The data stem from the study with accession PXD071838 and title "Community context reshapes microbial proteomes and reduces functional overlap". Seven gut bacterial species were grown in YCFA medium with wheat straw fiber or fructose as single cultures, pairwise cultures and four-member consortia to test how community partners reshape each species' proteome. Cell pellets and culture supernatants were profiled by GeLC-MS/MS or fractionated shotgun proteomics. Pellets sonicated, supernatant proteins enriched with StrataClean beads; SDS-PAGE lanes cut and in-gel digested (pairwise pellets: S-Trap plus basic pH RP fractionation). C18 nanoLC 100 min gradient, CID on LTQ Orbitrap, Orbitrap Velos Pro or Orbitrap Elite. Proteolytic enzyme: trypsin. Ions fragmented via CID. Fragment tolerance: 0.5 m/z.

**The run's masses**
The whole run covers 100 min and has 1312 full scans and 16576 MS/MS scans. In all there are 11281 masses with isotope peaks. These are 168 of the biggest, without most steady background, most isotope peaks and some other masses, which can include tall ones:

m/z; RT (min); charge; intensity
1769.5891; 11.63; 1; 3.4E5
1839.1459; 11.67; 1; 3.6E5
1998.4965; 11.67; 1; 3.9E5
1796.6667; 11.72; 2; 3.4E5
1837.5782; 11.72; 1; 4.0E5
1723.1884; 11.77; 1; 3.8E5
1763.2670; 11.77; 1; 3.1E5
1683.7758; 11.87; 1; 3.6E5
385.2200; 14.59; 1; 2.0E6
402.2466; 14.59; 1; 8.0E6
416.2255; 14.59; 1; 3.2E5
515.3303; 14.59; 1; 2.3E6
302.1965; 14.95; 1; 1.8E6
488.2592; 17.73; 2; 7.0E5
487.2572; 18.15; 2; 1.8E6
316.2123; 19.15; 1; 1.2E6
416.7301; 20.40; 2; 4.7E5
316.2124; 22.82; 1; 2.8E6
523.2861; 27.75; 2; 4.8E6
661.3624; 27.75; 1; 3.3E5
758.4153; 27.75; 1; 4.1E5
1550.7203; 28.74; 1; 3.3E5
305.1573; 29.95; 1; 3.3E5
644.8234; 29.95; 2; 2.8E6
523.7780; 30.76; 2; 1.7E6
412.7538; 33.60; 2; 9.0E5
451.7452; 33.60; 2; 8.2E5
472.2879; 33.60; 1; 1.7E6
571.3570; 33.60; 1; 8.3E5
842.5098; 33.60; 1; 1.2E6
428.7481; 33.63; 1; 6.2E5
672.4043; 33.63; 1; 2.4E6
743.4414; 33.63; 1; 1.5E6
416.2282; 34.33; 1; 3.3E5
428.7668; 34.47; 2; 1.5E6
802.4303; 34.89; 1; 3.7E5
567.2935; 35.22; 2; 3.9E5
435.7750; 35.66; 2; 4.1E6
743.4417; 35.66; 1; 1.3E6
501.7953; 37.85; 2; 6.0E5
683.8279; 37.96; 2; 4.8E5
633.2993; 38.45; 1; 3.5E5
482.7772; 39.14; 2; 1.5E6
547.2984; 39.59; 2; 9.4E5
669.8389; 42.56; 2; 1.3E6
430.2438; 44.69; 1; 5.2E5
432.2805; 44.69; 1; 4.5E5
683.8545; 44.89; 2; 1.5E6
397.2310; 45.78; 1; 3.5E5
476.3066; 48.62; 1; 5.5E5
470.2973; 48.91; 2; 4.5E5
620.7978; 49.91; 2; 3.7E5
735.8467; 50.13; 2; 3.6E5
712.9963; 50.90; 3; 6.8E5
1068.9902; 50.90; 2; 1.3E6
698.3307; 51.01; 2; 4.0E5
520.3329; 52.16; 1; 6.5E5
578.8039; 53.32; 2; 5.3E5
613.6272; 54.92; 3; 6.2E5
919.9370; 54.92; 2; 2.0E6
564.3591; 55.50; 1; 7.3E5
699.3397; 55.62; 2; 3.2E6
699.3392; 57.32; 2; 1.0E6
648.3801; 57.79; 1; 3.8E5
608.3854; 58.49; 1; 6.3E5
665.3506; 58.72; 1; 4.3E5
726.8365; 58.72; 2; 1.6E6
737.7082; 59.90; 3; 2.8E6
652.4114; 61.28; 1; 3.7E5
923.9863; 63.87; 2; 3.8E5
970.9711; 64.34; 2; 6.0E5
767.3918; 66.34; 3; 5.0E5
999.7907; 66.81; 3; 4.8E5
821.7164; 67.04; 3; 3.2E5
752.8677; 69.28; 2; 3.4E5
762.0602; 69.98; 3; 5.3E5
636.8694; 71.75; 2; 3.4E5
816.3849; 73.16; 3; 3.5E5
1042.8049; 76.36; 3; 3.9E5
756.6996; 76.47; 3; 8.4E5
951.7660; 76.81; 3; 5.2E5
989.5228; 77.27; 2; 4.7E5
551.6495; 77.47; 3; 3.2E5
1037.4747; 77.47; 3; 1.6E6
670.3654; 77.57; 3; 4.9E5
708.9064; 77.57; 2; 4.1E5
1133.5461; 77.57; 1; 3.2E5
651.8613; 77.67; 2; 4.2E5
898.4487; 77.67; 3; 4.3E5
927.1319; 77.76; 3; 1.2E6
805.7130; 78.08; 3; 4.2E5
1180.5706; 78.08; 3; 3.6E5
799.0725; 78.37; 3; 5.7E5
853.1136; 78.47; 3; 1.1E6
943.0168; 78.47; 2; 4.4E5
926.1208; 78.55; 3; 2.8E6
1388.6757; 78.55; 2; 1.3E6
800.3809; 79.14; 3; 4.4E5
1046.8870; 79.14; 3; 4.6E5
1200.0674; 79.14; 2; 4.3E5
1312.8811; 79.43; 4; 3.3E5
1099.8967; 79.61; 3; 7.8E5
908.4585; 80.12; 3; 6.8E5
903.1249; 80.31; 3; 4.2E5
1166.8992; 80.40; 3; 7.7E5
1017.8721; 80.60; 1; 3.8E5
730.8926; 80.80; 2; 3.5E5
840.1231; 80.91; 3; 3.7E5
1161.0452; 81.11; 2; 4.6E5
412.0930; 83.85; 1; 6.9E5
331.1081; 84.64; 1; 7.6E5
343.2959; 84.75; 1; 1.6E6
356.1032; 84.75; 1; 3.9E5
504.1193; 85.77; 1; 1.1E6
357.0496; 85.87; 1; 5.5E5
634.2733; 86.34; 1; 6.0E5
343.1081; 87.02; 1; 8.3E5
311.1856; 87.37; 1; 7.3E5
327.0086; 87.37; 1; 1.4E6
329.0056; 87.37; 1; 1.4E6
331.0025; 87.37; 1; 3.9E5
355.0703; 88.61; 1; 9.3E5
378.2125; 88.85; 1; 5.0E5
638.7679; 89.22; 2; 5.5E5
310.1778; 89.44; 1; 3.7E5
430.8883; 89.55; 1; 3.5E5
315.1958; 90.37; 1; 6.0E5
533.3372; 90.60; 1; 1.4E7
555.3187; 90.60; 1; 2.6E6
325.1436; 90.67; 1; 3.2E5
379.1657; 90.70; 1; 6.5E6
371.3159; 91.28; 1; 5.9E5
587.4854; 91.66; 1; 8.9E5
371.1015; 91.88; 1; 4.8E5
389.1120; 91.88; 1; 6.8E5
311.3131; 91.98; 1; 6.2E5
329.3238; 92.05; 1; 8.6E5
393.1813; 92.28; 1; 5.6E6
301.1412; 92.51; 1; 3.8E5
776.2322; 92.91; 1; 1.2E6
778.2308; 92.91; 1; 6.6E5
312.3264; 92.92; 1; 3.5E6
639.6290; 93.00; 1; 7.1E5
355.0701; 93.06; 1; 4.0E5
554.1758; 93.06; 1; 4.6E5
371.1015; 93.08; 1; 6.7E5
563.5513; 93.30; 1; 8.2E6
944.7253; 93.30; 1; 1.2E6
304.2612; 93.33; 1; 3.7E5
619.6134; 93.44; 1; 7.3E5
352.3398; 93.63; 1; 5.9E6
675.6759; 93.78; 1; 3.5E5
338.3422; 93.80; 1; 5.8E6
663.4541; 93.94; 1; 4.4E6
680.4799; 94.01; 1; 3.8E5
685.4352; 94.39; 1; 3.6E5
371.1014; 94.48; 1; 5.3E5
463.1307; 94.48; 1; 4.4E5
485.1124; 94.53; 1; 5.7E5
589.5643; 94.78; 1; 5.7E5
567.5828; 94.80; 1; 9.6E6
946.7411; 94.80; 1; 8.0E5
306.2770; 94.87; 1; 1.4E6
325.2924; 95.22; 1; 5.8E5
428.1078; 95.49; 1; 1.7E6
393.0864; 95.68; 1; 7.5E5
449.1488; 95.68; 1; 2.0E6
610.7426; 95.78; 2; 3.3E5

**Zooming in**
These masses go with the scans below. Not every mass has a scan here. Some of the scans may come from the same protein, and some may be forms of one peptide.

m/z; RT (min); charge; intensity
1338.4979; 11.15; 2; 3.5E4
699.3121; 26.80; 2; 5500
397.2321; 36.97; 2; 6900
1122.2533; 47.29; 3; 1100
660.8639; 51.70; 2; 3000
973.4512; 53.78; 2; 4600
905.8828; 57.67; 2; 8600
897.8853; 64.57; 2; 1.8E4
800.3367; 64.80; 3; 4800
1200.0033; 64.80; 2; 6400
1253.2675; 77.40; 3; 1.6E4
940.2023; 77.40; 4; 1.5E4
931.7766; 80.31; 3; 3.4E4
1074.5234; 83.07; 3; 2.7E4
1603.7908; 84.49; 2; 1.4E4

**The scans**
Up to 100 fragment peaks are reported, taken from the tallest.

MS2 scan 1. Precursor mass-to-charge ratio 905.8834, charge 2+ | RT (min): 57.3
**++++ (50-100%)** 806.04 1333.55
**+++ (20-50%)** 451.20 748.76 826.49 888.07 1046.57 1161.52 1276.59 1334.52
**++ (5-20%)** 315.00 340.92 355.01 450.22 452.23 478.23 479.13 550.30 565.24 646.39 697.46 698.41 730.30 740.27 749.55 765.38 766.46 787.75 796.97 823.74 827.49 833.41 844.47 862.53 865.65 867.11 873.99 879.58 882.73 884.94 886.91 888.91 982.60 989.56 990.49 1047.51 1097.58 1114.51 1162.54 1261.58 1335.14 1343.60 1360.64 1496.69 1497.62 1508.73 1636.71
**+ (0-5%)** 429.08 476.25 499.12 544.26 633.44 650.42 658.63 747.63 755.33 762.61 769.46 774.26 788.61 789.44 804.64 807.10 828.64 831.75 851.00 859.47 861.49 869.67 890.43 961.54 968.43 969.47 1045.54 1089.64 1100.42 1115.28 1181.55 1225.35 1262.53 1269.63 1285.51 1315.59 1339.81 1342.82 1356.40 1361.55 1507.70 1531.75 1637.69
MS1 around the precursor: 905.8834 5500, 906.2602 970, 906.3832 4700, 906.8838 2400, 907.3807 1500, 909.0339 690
What each peak is:
451.20  y(3) +FER
550.30  y(4) +V
697.46  y(5) +M(ox)
826.49  y(6) +E
989.56  y(7) +Y
1046.57  y(8) +G
1161.52  y(9) +D
1276.59  y(10) +D
1333.55  y(11) +G
1496.69  y(12) +Y
748.76  y(12)^2+
806.04  y(13)^2+ +N
862.53  y(14)^2+ +L
315.00  b(3) +SLN
478.23  b(4) +Y
650.42  b(6) +GD
765.38  b(7) +D
1114.51  b(10) +GYE
1261.58  b(11) +M(ox)
1360.64  b(12) +V
1507.70  b(13) +F
1636.71  b(14) +E
1315.59  y(11)-H2O
796.97  y(13)-H2O^2+
633.44  b(6)-NH3
968.43  b(9)-NH3
1097.58  b(10)-NH3
1343.60  b(12)-NH3
450.22  a(4)
452.23  y(3) isotope
827.49  y(6) isotope
990.49  y(7) isotope
1047.51  y(8) isotope
1162.54  y(9) isotope
1262.53  b(11) isotope
1334.52  y(11) isotope
1361.55  b(12) isotope
1497.62  y(12) isotope
1637.69  b(14) isotope
First choice: SLNYGDDGYEM(ox)VFER
ID confidence: 0.99
Protein: Trp operon repressor family (SAMN02745229_03042, A0A1M6AV20, Butyrivibrio fibrisolvens)

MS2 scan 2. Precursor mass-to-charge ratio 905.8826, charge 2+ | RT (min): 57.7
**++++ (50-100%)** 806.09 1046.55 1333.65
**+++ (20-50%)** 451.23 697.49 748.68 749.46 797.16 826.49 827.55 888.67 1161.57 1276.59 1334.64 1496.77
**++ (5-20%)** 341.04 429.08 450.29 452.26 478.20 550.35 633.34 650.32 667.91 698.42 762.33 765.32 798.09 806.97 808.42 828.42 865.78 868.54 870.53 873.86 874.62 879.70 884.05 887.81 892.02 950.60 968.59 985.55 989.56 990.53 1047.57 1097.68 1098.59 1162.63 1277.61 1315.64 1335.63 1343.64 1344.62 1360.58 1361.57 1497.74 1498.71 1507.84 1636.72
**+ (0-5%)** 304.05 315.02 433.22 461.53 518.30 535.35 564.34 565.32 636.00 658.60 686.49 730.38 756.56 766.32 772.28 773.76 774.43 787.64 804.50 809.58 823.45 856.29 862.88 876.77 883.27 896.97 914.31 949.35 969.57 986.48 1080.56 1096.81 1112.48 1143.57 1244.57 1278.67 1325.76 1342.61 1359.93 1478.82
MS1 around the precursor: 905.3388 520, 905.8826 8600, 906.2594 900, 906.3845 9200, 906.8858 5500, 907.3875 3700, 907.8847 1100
Same precursor as scan 1 and at about the same time. The peaks in common include that scan's y(6), y(7), y(8), y(9), y(10), y(11), y(12) and y(13)^2+.
What each peak is:
451.23  y(3) +FER
550.35  y(4) +V
697.49  y(5) +M(ox)
826.49  y(6) +E
989.56  y(7) +Y
1046.55  y(8) +G
1161.57  y(9) +D
1276.59  y(10) +D
1333.65  y(11) +G
1496.77  y(12) +Y
806.09  y(13)^2+ +N
478.20  b(4)
535.35  b(5) +G
650.32  b(6) +D
765.32  b(7) +D
985.55  b(9) +GY
1360.58  b(12) +EM(ox)V
1636.72  b(14) +FE
433.22  y(3)-H2O
808.42  y(6)-H2O
1143.57  y(9)-H2O
1315.64  y(11)-H2O
518.30  b(5)-NH3
633.34  b(6)-NH3
1244.57  b(11)-NH3
1342.61  b(12)-H2O
1343.64  b(12)-NH3
450.29  a(4)
896.97  p-H2O^2+
452.26  y(3) isotope
698.42  y(5) isotope
766.32  b(7) isotope
809.58  y(6)-H2O isotope
827.55  y(6) isotope
986.48  b(9) isotope
990.53  y(7) isotope
1047.57  y(8) isotope
1162.63  y(9) isotope
1277.61  y(10) isotope
1334.64  y(11) isotope
1361.57  b(12) isotope
1497.74  y(12) isotope
First choice: SLNYGDDGYEM(ox)VFER
ID confidence: 0.99
Protein: Trp operon repressor family (SAMN02745229_03042, A0A1M6AV20, Butyrivibrio fibrisolvens)

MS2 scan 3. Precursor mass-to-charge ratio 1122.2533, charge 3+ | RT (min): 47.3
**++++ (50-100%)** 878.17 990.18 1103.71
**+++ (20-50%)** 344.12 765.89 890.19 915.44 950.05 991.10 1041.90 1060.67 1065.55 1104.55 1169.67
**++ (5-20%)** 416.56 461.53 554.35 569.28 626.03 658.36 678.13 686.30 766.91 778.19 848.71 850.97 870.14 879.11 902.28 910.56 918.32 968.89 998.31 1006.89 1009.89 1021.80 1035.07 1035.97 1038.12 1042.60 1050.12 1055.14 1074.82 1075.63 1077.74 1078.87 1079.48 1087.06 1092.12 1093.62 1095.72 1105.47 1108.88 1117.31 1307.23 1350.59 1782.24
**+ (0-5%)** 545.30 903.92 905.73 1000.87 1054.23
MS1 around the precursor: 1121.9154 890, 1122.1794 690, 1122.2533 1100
What each peak is: -
First choice: unidentified

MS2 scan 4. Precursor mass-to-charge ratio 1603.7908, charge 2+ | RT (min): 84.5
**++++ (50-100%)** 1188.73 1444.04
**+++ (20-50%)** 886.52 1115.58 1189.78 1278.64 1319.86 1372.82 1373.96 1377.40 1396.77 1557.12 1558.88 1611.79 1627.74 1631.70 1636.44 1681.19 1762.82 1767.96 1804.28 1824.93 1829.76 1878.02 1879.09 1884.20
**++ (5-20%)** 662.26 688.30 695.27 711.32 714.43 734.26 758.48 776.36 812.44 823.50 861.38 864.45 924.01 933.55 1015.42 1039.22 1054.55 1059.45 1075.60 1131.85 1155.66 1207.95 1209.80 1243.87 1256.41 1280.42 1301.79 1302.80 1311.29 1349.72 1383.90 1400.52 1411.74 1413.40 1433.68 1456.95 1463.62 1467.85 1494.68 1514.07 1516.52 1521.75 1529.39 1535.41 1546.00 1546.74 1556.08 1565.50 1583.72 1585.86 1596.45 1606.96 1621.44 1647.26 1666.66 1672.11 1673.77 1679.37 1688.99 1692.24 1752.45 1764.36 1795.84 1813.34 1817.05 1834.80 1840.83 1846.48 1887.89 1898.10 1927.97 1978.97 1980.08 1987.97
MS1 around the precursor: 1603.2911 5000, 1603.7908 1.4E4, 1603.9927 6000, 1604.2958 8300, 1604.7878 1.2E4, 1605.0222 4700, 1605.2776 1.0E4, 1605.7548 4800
What each peak is:
662.26  y(6)
1188.73  y(12)
1301.79  y(13) +L
1372.82  y(14) +A
1444.04  y(15) +A
1878.02  y(19)
1762.82  b(15)
758.48  y(7)-NH3
1631.70  b(14)-H2O
1189.78  y(12) isotope
1373.96  y(14) isotope
1879.09  y(19) isotope
First choice: EDYDIFSVVEMSYAIAALGGSIVIDTVDGR as its M+1 isotope
ID confidence: 0.70
Protein: Chaperone protein DnaJ (dnaJ, A0A1M5Z966, Butyrivibrio fibrisolvens), if the peptide is right

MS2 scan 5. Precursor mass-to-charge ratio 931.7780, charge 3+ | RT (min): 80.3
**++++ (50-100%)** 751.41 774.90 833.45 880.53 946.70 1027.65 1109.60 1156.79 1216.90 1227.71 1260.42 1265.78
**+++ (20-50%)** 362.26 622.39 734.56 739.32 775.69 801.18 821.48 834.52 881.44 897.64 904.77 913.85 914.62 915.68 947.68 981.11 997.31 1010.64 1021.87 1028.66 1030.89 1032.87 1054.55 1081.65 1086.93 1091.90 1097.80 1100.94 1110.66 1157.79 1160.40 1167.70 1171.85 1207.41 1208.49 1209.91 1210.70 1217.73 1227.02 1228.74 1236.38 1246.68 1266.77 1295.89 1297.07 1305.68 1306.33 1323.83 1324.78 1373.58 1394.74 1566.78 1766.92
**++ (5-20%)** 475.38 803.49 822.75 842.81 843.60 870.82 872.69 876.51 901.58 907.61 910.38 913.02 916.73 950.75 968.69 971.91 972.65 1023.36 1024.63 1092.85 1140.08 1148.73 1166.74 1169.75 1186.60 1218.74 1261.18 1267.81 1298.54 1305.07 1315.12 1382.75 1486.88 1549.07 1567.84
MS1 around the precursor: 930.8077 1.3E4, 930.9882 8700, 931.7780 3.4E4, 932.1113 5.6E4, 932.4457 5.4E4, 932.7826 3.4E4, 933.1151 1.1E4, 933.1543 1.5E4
What each peak is:
362.26  y(3) +SQK
475.38  y(4) +L
622.39  y(5) +M(ox)
751.41  y(6) +E
880.53  y(7) +E
1027.65  y(8) +F
1156.79  y(9) +E
1227.71  y(10) +A
1298.54  y(11) +A
981.11  y(17)^2+
1030.89  y(18)^2+ +V
1169.75  y(20)^2+ +DY
734.56  b(7)
833.45  b(8) +V
946.70  b(9) +I
1109.60  b(10) +Y
1166.74  b(11) +G
1265.78  b(12) +V
1394.74  b(13) +E
1566.78  b(15) +TA
1766.92  b(17) +AE
1086.93  b(20)^2+ +FEE
1160.40  b(21)^2+ +M(ox)
1216.90  b(22)^2+ +L
1260.42  b(23)^2+ +S
1210.70  y(10)-NH3
1148.73  b(11)-H2O
1081.65  a(10)
834.52  b(8) isotope
881.44  y(7) isotope
947.68  b(9) isotope
1028.66  y(8) isotope
1110.66  b(10) isotope
1157.79  y(9) isotope
1228.74  y(10) isotope
1266.77  b(12) isotope
1567.84  b(15) isotope
First choice: AIGVDDYVIYGVETAAEFEEM(ox)LSQK
ID confidence: 0.99
Protein: Malonyl CoA-acyl carrier protein transacylase (SAMN02745229_03180, A0A1M6BLF8, Butyrivibrio fibrisolvens)

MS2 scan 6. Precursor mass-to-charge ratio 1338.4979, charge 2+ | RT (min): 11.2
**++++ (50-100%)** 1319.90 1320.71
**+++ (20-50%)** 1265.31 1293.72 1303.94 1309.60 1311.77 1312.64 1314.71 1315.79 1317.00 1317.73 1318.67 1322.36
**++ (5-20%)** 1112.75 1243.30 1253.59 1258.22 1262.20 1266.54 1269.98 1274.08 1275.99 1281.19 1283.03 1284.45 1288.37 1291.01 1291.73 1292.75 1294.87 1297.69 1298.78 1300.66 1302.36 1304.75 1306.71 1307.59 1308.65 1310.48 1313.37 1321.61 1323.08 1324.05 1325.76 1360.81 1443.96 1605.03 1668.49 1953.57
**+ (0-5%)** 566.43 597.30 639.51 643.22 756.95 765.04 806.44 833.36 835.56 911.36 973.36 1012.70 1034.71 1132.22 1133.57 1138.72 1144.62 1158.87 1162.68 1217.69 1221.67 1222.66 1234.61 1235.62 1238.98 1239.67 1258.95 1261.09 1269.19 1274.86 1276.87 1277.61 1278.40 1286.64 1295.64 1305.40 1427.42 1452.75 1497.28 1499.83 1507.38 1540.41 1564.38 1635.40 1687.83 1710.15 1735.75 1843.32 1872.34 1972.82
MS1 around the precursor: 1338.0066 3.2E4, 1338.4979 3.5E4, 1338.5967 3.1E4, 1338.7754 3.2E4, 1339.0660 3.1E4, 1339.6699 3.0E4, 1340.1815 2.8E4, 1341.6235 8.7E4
What each peak is: -
First choice: not identified

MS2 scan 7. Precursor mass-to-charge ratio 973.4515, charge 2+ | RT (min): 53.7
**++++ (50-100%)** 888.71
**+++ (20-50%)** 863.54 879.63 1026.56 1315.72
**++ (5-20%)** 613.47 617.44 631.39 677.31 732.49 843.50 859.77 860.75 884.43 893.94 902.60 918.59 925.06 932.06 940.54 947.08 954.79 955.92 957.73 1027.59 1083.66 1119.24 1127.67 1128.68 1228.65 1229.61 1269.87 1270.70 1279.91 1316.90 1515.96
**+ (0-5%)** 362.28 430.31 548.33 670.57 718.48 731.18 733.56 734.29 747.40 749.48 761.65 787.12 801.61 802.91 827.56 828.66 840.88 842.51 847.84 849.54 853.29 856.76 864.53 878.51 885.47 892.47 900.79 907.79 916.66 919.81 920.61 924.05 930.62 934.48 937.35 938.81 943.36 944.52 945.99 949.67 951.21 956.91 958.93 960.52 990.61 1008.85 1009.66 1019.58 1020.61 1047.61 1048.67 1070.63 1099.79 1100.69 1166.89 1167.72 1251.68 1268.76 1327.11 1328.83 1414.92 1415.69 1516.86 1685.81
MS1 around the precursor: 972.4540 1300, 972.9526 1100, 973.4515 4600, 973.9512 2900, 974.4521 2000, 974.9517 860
What each peak is:
677.31  y(6)
863.54  y(7) +W
1026.56  y(8) +Y
1127.67  y(9) +T
1228.65  y(10) +T
1315.72  y(11) +S
888.71  y(15)^2+
631.39  b(6)
718.48  b(7) +S
1083.66  b(10) +TTY
1269.87  b(11) +W
879.63  y(15)-H2O^2+
613.47  b(6)-H2O
801.61  b(8)-H2O
902.60  b(9)-H2O
1251.68  b(11)-H2O
864.53  y(7) isotope
1027.59  y(8) isotope
1128.68  y(9) isotope
1229.61  y(10) isotope
1270.70  b(11) isotope
1316.90  y(11) isotope
First choice: VAPYTVSTTYWGNDESR
ID confidence: 0.99
Protein: Oligopeptide transport system substrate-binding protein (SAMN02745229_00303, A0A1M5QH46, Butyrivibrio fibrisolvens)

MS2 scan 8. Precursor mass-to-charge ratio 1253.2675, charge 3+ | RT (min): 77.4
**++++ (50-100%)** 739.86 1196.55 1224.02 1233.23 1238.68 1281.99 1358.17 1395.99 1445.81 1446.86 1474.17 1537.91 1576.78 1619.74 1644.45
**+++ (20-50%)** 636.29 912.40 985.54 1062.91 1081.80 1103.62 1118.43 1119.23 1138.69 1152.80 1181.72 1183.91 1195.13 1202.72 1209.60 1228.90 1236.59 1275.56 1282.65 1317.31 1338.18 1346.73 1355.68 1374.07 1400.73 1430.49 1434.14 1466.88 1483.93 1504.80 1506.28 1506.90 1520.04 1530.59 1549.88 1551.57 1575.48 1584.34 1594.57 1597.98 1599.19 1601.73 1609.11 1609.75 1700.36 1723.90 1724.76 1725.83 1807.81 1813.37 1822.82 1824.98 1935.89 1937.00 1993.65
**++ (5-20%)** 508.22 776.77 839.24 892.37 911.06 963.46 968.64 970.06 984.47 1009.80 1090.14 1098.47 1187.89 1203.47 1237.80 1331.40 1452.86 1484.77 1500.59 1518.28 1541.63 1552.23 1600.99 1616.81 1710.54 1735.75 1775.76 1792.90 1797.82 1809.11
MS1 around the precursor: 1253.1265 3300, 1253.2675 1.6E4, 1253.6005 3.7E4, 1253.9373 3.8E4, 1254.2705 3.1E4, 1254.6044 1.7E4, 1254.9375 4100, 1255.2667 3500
What each peak is:
1445.81  y(12)
1723.90  y(14) +DY
1822.82  y(15) +V
1202.72  y(20)^2+
1281.99  y(22)^2+ +SA
1331.40  y(23)^2+ +V
1395.99  y(24)^2+ +E
1474.17  y(26)^2+ +GV
1537.91  y(27)^2+ +Q
1609.11  y(29)^2+ +AA
1483.93  b(15)
1597.98  b(16) +N
1935.89  b(19) +PIQ
1735.75  b(32)^2+
1466.88  b(15)-NH3
839.24  b(17)-H2O^2+
968.64  b(10) or b(19)^2+
1446.86  y(12) isotope
1484.77  b(15) isotope
1724.76  y(14) isotope
1937.00  b(19) isotope
First choice: AVEELAAQGVEVSAENPIQVDYPYFEASEVYANR
ID confidence: 0.90
Protein: Oligopeptide transport system substrate-binding protein (SAMN02745229_00303, A0A1M5QH46, Butyrivibrio fibrisolvens)

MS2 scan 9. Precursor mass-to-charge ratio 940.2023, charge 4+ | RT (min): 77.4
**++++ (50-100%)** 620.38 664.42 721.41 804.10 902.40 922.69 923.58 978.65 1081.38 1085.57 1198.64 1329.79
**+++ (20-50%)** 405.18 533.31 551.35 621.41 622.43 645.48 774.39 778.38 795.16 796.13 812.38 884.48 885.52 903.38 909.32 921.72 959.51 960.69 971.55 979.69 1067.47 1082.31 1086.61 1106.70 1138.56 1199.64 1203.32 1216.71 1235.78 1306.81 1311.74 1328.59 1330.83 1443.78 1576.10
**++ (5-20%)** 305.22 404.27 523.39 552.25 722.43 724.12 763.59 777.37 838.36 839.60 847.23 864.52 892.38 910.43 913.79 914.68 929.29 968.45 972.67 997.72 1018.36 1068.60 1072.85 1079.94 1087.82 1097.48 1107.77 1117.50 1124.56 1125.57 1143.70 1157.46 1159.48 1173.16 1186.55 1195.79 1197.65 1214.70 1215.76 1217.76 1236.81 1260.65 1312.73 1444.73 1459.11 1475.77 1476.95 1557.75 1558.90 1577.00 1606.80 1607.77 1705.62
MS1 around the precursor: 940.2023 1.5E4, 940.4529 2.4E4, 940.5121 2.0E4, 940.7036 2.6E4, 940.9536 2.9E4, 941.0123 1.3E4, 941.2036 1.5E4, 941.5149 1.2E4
What each peak is:
523.39  y(4)
622.43  y(5) +V
838.36  y(7) +SE
909.32  y(8) +A
1081.38  y(18)^2+
812.38  b(8)
1097.48  b(11) +GVE
1018.36  b(20)^2+
892.38  y(8)-NH3
959.51  b(19)-H2O^2+
968.45  b(10) or b(19)^2+
910.43  y(8) isotope
First choice: AVEELAAQGVEVSAENPIQVDYPYFEASEVYANR
ID confidence: 0.90
Protein: Oligopeptide transport system substrate-binding protein (SAMN02745229_00303, A0A1M5QH46, Butyrivibrio fibrisolvens)

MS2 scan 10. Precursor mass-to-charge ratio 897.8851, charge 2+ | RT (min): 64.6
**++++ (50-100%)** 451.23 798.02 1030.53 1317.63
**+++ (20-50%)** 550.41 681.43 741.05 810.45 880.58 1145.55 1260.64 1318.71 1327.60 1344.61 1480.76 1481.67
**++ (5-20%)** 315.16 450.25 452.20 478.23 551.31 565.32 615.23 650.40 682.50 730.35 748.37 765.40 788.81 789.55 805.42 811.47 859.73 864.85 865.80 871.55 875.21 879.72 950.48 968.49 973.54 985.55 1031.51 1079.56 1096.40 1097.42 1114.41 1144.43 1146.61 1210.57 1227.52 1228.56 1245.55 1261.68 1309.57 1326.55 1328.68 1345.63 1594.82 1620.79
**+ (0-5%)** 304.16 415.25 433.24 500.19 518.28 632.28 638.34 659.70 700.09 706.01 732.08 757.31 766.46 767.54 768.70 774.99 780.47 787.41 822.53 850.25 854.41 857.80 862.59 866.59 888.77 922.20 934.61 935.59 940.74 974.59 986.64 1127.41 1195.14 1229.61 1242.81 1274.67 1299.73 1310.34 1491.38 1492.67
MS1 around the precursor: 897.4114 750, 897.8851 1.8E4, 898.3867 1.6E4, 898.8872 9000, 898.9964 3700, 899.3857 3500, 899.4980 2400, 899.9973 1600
Relative to scan 2, this peptide measures about 16.00 Da lighter. The peaks in common include that scan's b(4), b(6), b(7), b(9), y(3) and y(4). Moved by the same mass: scan 2's b(12) to 1344.61, b(14) to 1620.79, y(5) to 681.43, y(6) to 810.45, y(7) to 973.54.
What each peak is:
304.16  y(2) +ER
451.23  y(3) +F
550.41  y(4) +V
681.43  y(5) +M
810.45  y(6) +E
973.54  y(7) +Y
1030.53  y(8) +G
1145.55  y(9) +D
1260.64  y(10) +D
1317.63  y(11) +G
1480.76  y(12) +Y
741.05  y(12)^2+
1594.82  y(13) +N
798.02  y(13)^2+
854.41  y(14)^2+ +L
315.16  b(3) +SLN
478.23  b(4) +Y
650.40  b(6) +GD
765.40  b(7) +D
822.53  b(8) +G
985.55  b(9) +Y
1114.41  b(10) +E
1245.55  b(11) +M
1344.61  b(12) +V
1620.79  b(14) +FE
433.24  y(3)-H2O
518.28  b(5)-NH3
632.28  b(6)-H2O
748.37  b(7)-NH3
805.42  b(8)-NH3
968.49  b(9)-NH3
1227.52  b(11)-H2O
1228.56  b(11)-NH3
1326.55  b(12)-H2O
1327.60  b(12)-NH3
450.25  a(4)
452.20  y(3) isotope
551.31  y(4) isotope
682.50  y(5) isotope
766.46  b(7) isotope
811.47  y(6) isotope
974.59  y(7) isotope
986.64  b(9) isotope
1031.51  y(8) isotope
1146.61  y(9) isotope
1229.61  b(11)-NH3 isotope
1261.68  y(10) isotope
1318.71  y(11) isotope
1328.68  b(12)-NH3 isotope
1345.63  b(12) isotope
1481.67  y(12) isotope
First choice: SLNYGDDGYEMVFER
ID confidence: 0.99
Protein: Trp operon repressor family (SAMN02745229_03042, A0A1M6AV20, Butyrivibrio fibrisolvens)

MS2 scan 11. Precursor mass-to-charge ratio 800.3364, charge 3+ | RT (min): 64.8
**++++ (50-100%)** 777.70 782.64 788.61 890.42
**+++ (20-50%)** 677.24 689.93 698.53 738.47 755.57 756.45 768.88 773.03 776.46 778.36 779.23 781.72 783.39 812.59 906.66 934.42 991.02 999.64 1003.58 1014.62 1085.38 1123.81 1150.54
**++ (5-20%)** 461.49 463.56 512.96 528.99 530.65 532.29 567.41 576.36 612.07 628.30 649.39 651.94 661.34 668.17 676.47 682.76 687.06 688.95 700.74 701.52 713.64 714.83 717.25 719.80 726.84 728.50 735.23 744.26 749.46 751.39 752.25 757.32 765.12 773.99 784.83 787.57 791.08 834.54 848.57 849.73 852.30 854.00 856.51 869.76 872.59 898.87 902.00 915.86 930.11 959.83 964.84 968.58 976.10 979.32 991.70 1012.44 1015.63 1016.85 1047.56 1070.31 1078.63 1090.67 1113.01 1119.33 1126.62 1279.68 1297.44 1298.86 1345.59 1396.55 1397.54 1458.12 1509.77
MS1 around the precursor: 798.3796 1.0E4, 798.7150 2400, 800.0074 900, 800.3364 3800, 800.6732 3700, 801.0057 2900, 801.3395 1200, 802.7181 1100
What each peak is:
532.29  y(4)
661.34  y(5) +E
776.46  y(6) +D
890.42  y(7) +N
1003.58  y(8) +L
689.93  y(11)^2+ +EFV
677.24  b(6)
1150.54  b(11)
1297.44  b(12) +F
1396.55  b(13) +V
1509.77  b(14) +L
755.57  b(14)^2+
812.59  b(15)^2+ +N
934.42  b(17)^2+ +DE
991.02  b(18)^2+ +I
1113.01  b(20)^2+ +DE
649.39  b(12)^2+ or a(6)
1397.54  b(13) isotope
First choice: TEDDSEGADTEFVLNDEIDER
ID confidence: 0.99
Protein: Enterochelin esterase (SAMN02745229_00728, A0A1M5U5S7, Butyrivibrio fibrisolvens)

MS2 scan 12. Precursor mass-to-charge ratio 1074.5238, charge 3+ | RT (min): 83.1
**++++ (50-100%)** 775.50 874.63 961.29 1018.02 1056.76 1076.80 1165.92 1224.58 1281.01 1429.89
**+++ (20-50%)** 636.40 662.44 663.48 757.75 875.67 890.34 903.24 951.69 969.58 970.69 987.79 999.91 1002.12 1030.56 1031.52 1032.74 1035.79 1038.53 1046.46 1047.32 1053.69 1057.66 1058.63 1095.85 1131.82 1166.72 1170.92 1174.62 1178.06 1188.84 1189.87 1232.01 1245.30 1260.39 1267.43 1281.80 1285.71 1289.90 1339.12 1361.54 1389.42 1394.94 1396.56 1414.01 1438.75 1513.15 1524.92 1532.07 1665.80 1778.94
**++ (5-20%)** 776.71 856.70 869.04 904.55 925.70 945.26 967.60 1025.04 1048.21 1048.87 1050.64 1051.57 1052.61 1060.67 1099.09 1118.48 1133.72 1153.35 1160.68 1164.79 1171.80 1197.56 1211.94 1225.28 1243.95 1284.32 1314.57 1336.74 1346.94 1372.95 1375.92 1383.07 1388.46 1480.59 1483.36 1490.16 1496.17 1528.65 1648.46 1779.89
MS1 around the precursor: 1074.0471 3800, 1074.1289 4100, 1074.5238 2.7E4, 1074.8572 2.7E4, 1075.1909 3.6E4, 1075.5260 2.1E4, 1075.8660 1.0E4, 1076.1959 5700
What each peak is:
662.44  y(6)
775.50  y(7) +I
874.63  y(8) +V
987.79  y(9) +I
1131.82  y(11) +GS
1188.84  y(12) +G
1372.95  y(14) +AL
636.40  b(5)
969.58  b(8) +FSV
1665.80  b(14)
1778.94  b(15) +I
925.70  b(16)^2+ +A
961.29  b(17)^2+ +A
1174.62  b(22)^2+
1224.58  b(23)^2+ +V
1281.01  b(24)^2+ +I
1050.64  b(9)-H2O
1165.92  b(22)-H2O^2+
875.67  y(8) isotope
1779.89  b(15) isotope
First choice: EDYDIFSVVEM(ox)SYAIAALGGSIVIDTVDGR
ID confidence: 0.90
Protein: Chaperone protein DnaJ (dnaJ, A0A1M5Z966, Butyrivibrio fibrisolvens)

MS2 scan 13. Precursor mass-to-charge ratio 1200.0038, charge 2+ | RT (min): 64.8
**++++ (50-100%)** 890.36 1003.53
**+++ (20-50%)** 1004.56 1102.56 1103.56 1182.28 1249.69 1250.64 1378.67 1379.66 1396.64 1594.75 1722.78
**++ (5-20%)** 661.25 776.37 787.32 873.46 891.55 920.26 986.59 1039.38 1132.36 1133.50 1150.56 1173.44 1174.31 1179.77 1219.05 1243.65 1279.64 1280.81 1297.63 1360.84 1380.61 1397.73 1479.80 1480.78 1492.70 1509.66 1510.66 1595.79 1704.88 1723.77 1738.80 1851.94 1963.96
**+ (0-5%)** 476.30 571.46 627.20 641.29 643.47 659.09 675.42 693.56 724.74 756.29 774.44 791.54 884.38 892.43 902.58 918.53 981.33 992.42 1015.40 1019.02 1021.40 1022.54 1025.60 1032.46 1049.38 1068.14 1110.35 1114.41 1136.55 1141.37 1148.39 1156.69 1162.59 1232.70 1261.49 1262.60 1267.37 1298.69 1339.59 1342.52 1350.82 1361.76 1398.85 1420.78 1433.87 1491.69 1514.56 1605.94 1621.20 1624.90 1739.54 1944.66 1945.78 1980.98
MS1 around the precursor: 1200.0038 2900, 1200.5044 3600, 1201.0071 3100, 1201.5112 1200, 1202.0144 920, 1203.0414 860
The same neutral mass as scan 11, in a different charge state and at about the same time. Shared peaks include that scan's b(11), b(12), b(13), b(14), y(5), y(6), y(7) and y(8).
What each peak is:
661.25  y(5)
776.37  y(6) +D
890.36  y(7) +N
1003.53  y(8) +L
1102.56  y(9) +V
1249.69  y(10) +F
1378.67  y(11) +E
1479.80  y(12) +T
1594.75  y(13) +D
1722.78  y(15) +GA
1851.94  y(16) +E
920.26  b(9)
1021.40  b(10) +T
1150.56  b(11) +E
1297.63  b(12) +F
1396.64  b(13) +V
1509.66  b(14) +L
1738.80  b(16) +ND
1980.98  b(18) +EI
873.46  y(7)-NH3
1232.70  y(10)-NH3
1704.88  y(15)-H2O
787.32  b(8)-H2O
1132.36  b(11)-H2O
1279.64  b(12)-H2O
1491.69  b(14)-H2O
891.55  y(7) isotope
1004.56  y(8) isotope
1103.56  y(9) isotope
1250.64  y(10) isotope
1280.81  b(12)-H2O isotope
1298.69  b(12) isotope
1379.66  y(11) isotope
1397.73  b(13) isotope
1480.78  y(12) isotope
1510.66  b(14) isotope
1595.79  y(13) isotope
1723.77  y(15) isotope
First choice: TEDDSEGADTEFVLNDEIDER
ID confidence: 0.99
Protein: Enterochelin esterase (SAMN02745229_00728, A0A1M5U5S7, Butyrivibrio fibrisolvens)

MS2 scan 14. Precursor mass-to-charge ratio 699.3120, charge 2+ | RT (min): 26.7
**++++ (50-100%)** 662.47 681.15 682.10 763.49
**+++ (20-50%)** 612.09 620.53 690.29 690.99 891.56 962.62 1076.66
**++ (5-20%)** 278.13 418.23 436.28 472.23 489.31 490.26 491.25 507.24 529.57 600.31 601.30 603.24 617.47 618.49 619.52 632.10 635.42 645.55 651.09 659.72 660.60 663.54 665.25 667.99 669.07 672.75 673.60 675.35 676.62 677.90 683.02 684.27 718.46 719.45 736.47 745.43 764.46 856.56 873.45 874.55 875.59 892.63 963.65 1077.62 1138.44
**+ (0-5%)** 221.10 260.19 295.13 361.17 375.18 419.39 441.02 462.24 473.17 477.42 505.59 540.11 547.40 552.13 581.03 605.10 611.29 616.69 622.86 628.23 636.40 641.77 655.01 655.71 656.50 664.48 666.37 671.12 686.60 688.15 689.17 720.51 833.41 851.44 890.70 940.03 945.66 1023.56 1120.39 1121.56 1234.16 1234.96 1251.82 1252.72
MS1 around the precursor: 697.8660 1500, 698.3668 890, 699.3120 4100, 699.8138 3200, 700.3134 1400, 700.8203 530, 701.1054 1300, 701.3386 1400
What each peak is:
547.40  y(5)
662.47  y(6) +N(deam)
763.49  y(7) +T
891.56  y(8) +Q
962.62  y(9) +A
1076.66  y(10) +N
620.53  y(11)^2+ +Y
436.28  b(4)
507.24  b(5) +A
635.42  b(6) +Q
736.47  b(7) +T
851.44  b(8) +N(deam)
1023.56  b(10) +GD
1138.44  b(11) +D
745.43  y(7)-H2O
873.45  y(8)-H2O
874.55  y(8)-NH3
418.23  b(4)-H2O
489.31  b(5)-H2O
617.47  b(6)-H2O
718.46  b(7)-H2O
719.45  b(7)-NH3
833.41  b(8)-H2O
490.26  b(5)-NH3 or y(4)
690.29  p-H2O^2+
636.40  b(6) isotope
663.54  y(6) isotope
720.51  b(7)-NH3 isotope
764.46  y(7) isotope
875.59  y(8)-NH3 isotope
892.63  y(8) isotope
963.65  y(9) isotope
1077.62  y(10) isotope
First choice: GTYNAQTN(deam)GDDLK
ID confidence: 0.98
Protein: Oligopeptide transport system substrate-binding protein (SAMN02745229_00303, A0A1M5QH46, Butyrivibrio fibrisolvens)

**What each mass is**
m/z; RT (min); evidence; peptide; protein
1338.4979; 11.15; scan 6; unassigned; -
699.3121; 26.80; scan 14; GTYNAQTN(deam)GDDLK; Oligopeptide transport system substrate-binding protein (A0A1M5QH46)
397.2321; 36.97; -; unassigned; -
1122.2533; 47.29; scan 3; unassigned; -
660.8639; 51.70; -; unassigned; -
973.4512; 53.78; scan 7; VAPYTVSTTYWGNDESR; Oligopeptide transport system substrate-binding protein (A0A1M5QH46)
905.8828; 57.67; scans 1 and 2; SLNYGDDGYEM(ox)VFER; Trp operon repressor family (A0A1M6AV20)
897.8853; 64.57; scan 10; SLNYGDDGYEMVFER; Trp operon repressor family (A0A1M6AV20)
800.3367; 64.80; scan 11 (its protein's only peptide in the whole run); TEDDSEGADTEFVLNDEIDER; Enterochelin esterase (A0A1M5U5S7) (rests on one peptide)
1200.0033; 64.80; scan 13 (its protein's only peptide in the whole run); TEDDSEGADTEFVLNDEIDER; Enterochelin esterase (A0A1M5U5S7) (rests on one peptide)
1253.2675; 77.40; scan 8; AVEELAAQGVEVSAENPIQVDYPYFEASEVYANR; Oligopeptide transport system substrate-binding protein (A0A1M5QH46)
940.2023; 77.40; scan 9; AVEELAAQGVEVSAENPIQVDYPYFEASEVYANR; Oligopeptide transport system substrate-binding protein (A0A1M5QH46)
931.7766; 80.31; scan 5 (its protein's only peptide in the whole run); AIGVDDYVIYGVETAAEFEEM(ox)LSQK; Malonyl CoA-acyl carrier protein transacylase (A0A1M6BLF8) (rests on one peptide)
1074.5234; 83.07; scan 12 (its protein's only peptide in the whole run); EDYDIFSVVEM(ox)SYAIAALGGSIVIDTVDGR; dnaJ (rests on one peptide)
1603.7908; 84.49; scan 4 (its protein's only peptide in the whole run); EDYDIFSVVEMSYAIAALGGSIVIDTVDGR as its M+1 isotope (uncertain); dnaJ, if the peptide is right (rests on one peptide)

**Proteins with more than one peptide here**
- Scans 7, 8, 9 and 14: 3 peptides of Oligopeptide transport system substrate-binding protein (SAMN02745229_00303, A0A1M5QH46, Butyrivibrio fibrisolvens). These scans cover residues 134-150, 532-544 and 629-662 of its 743 residues.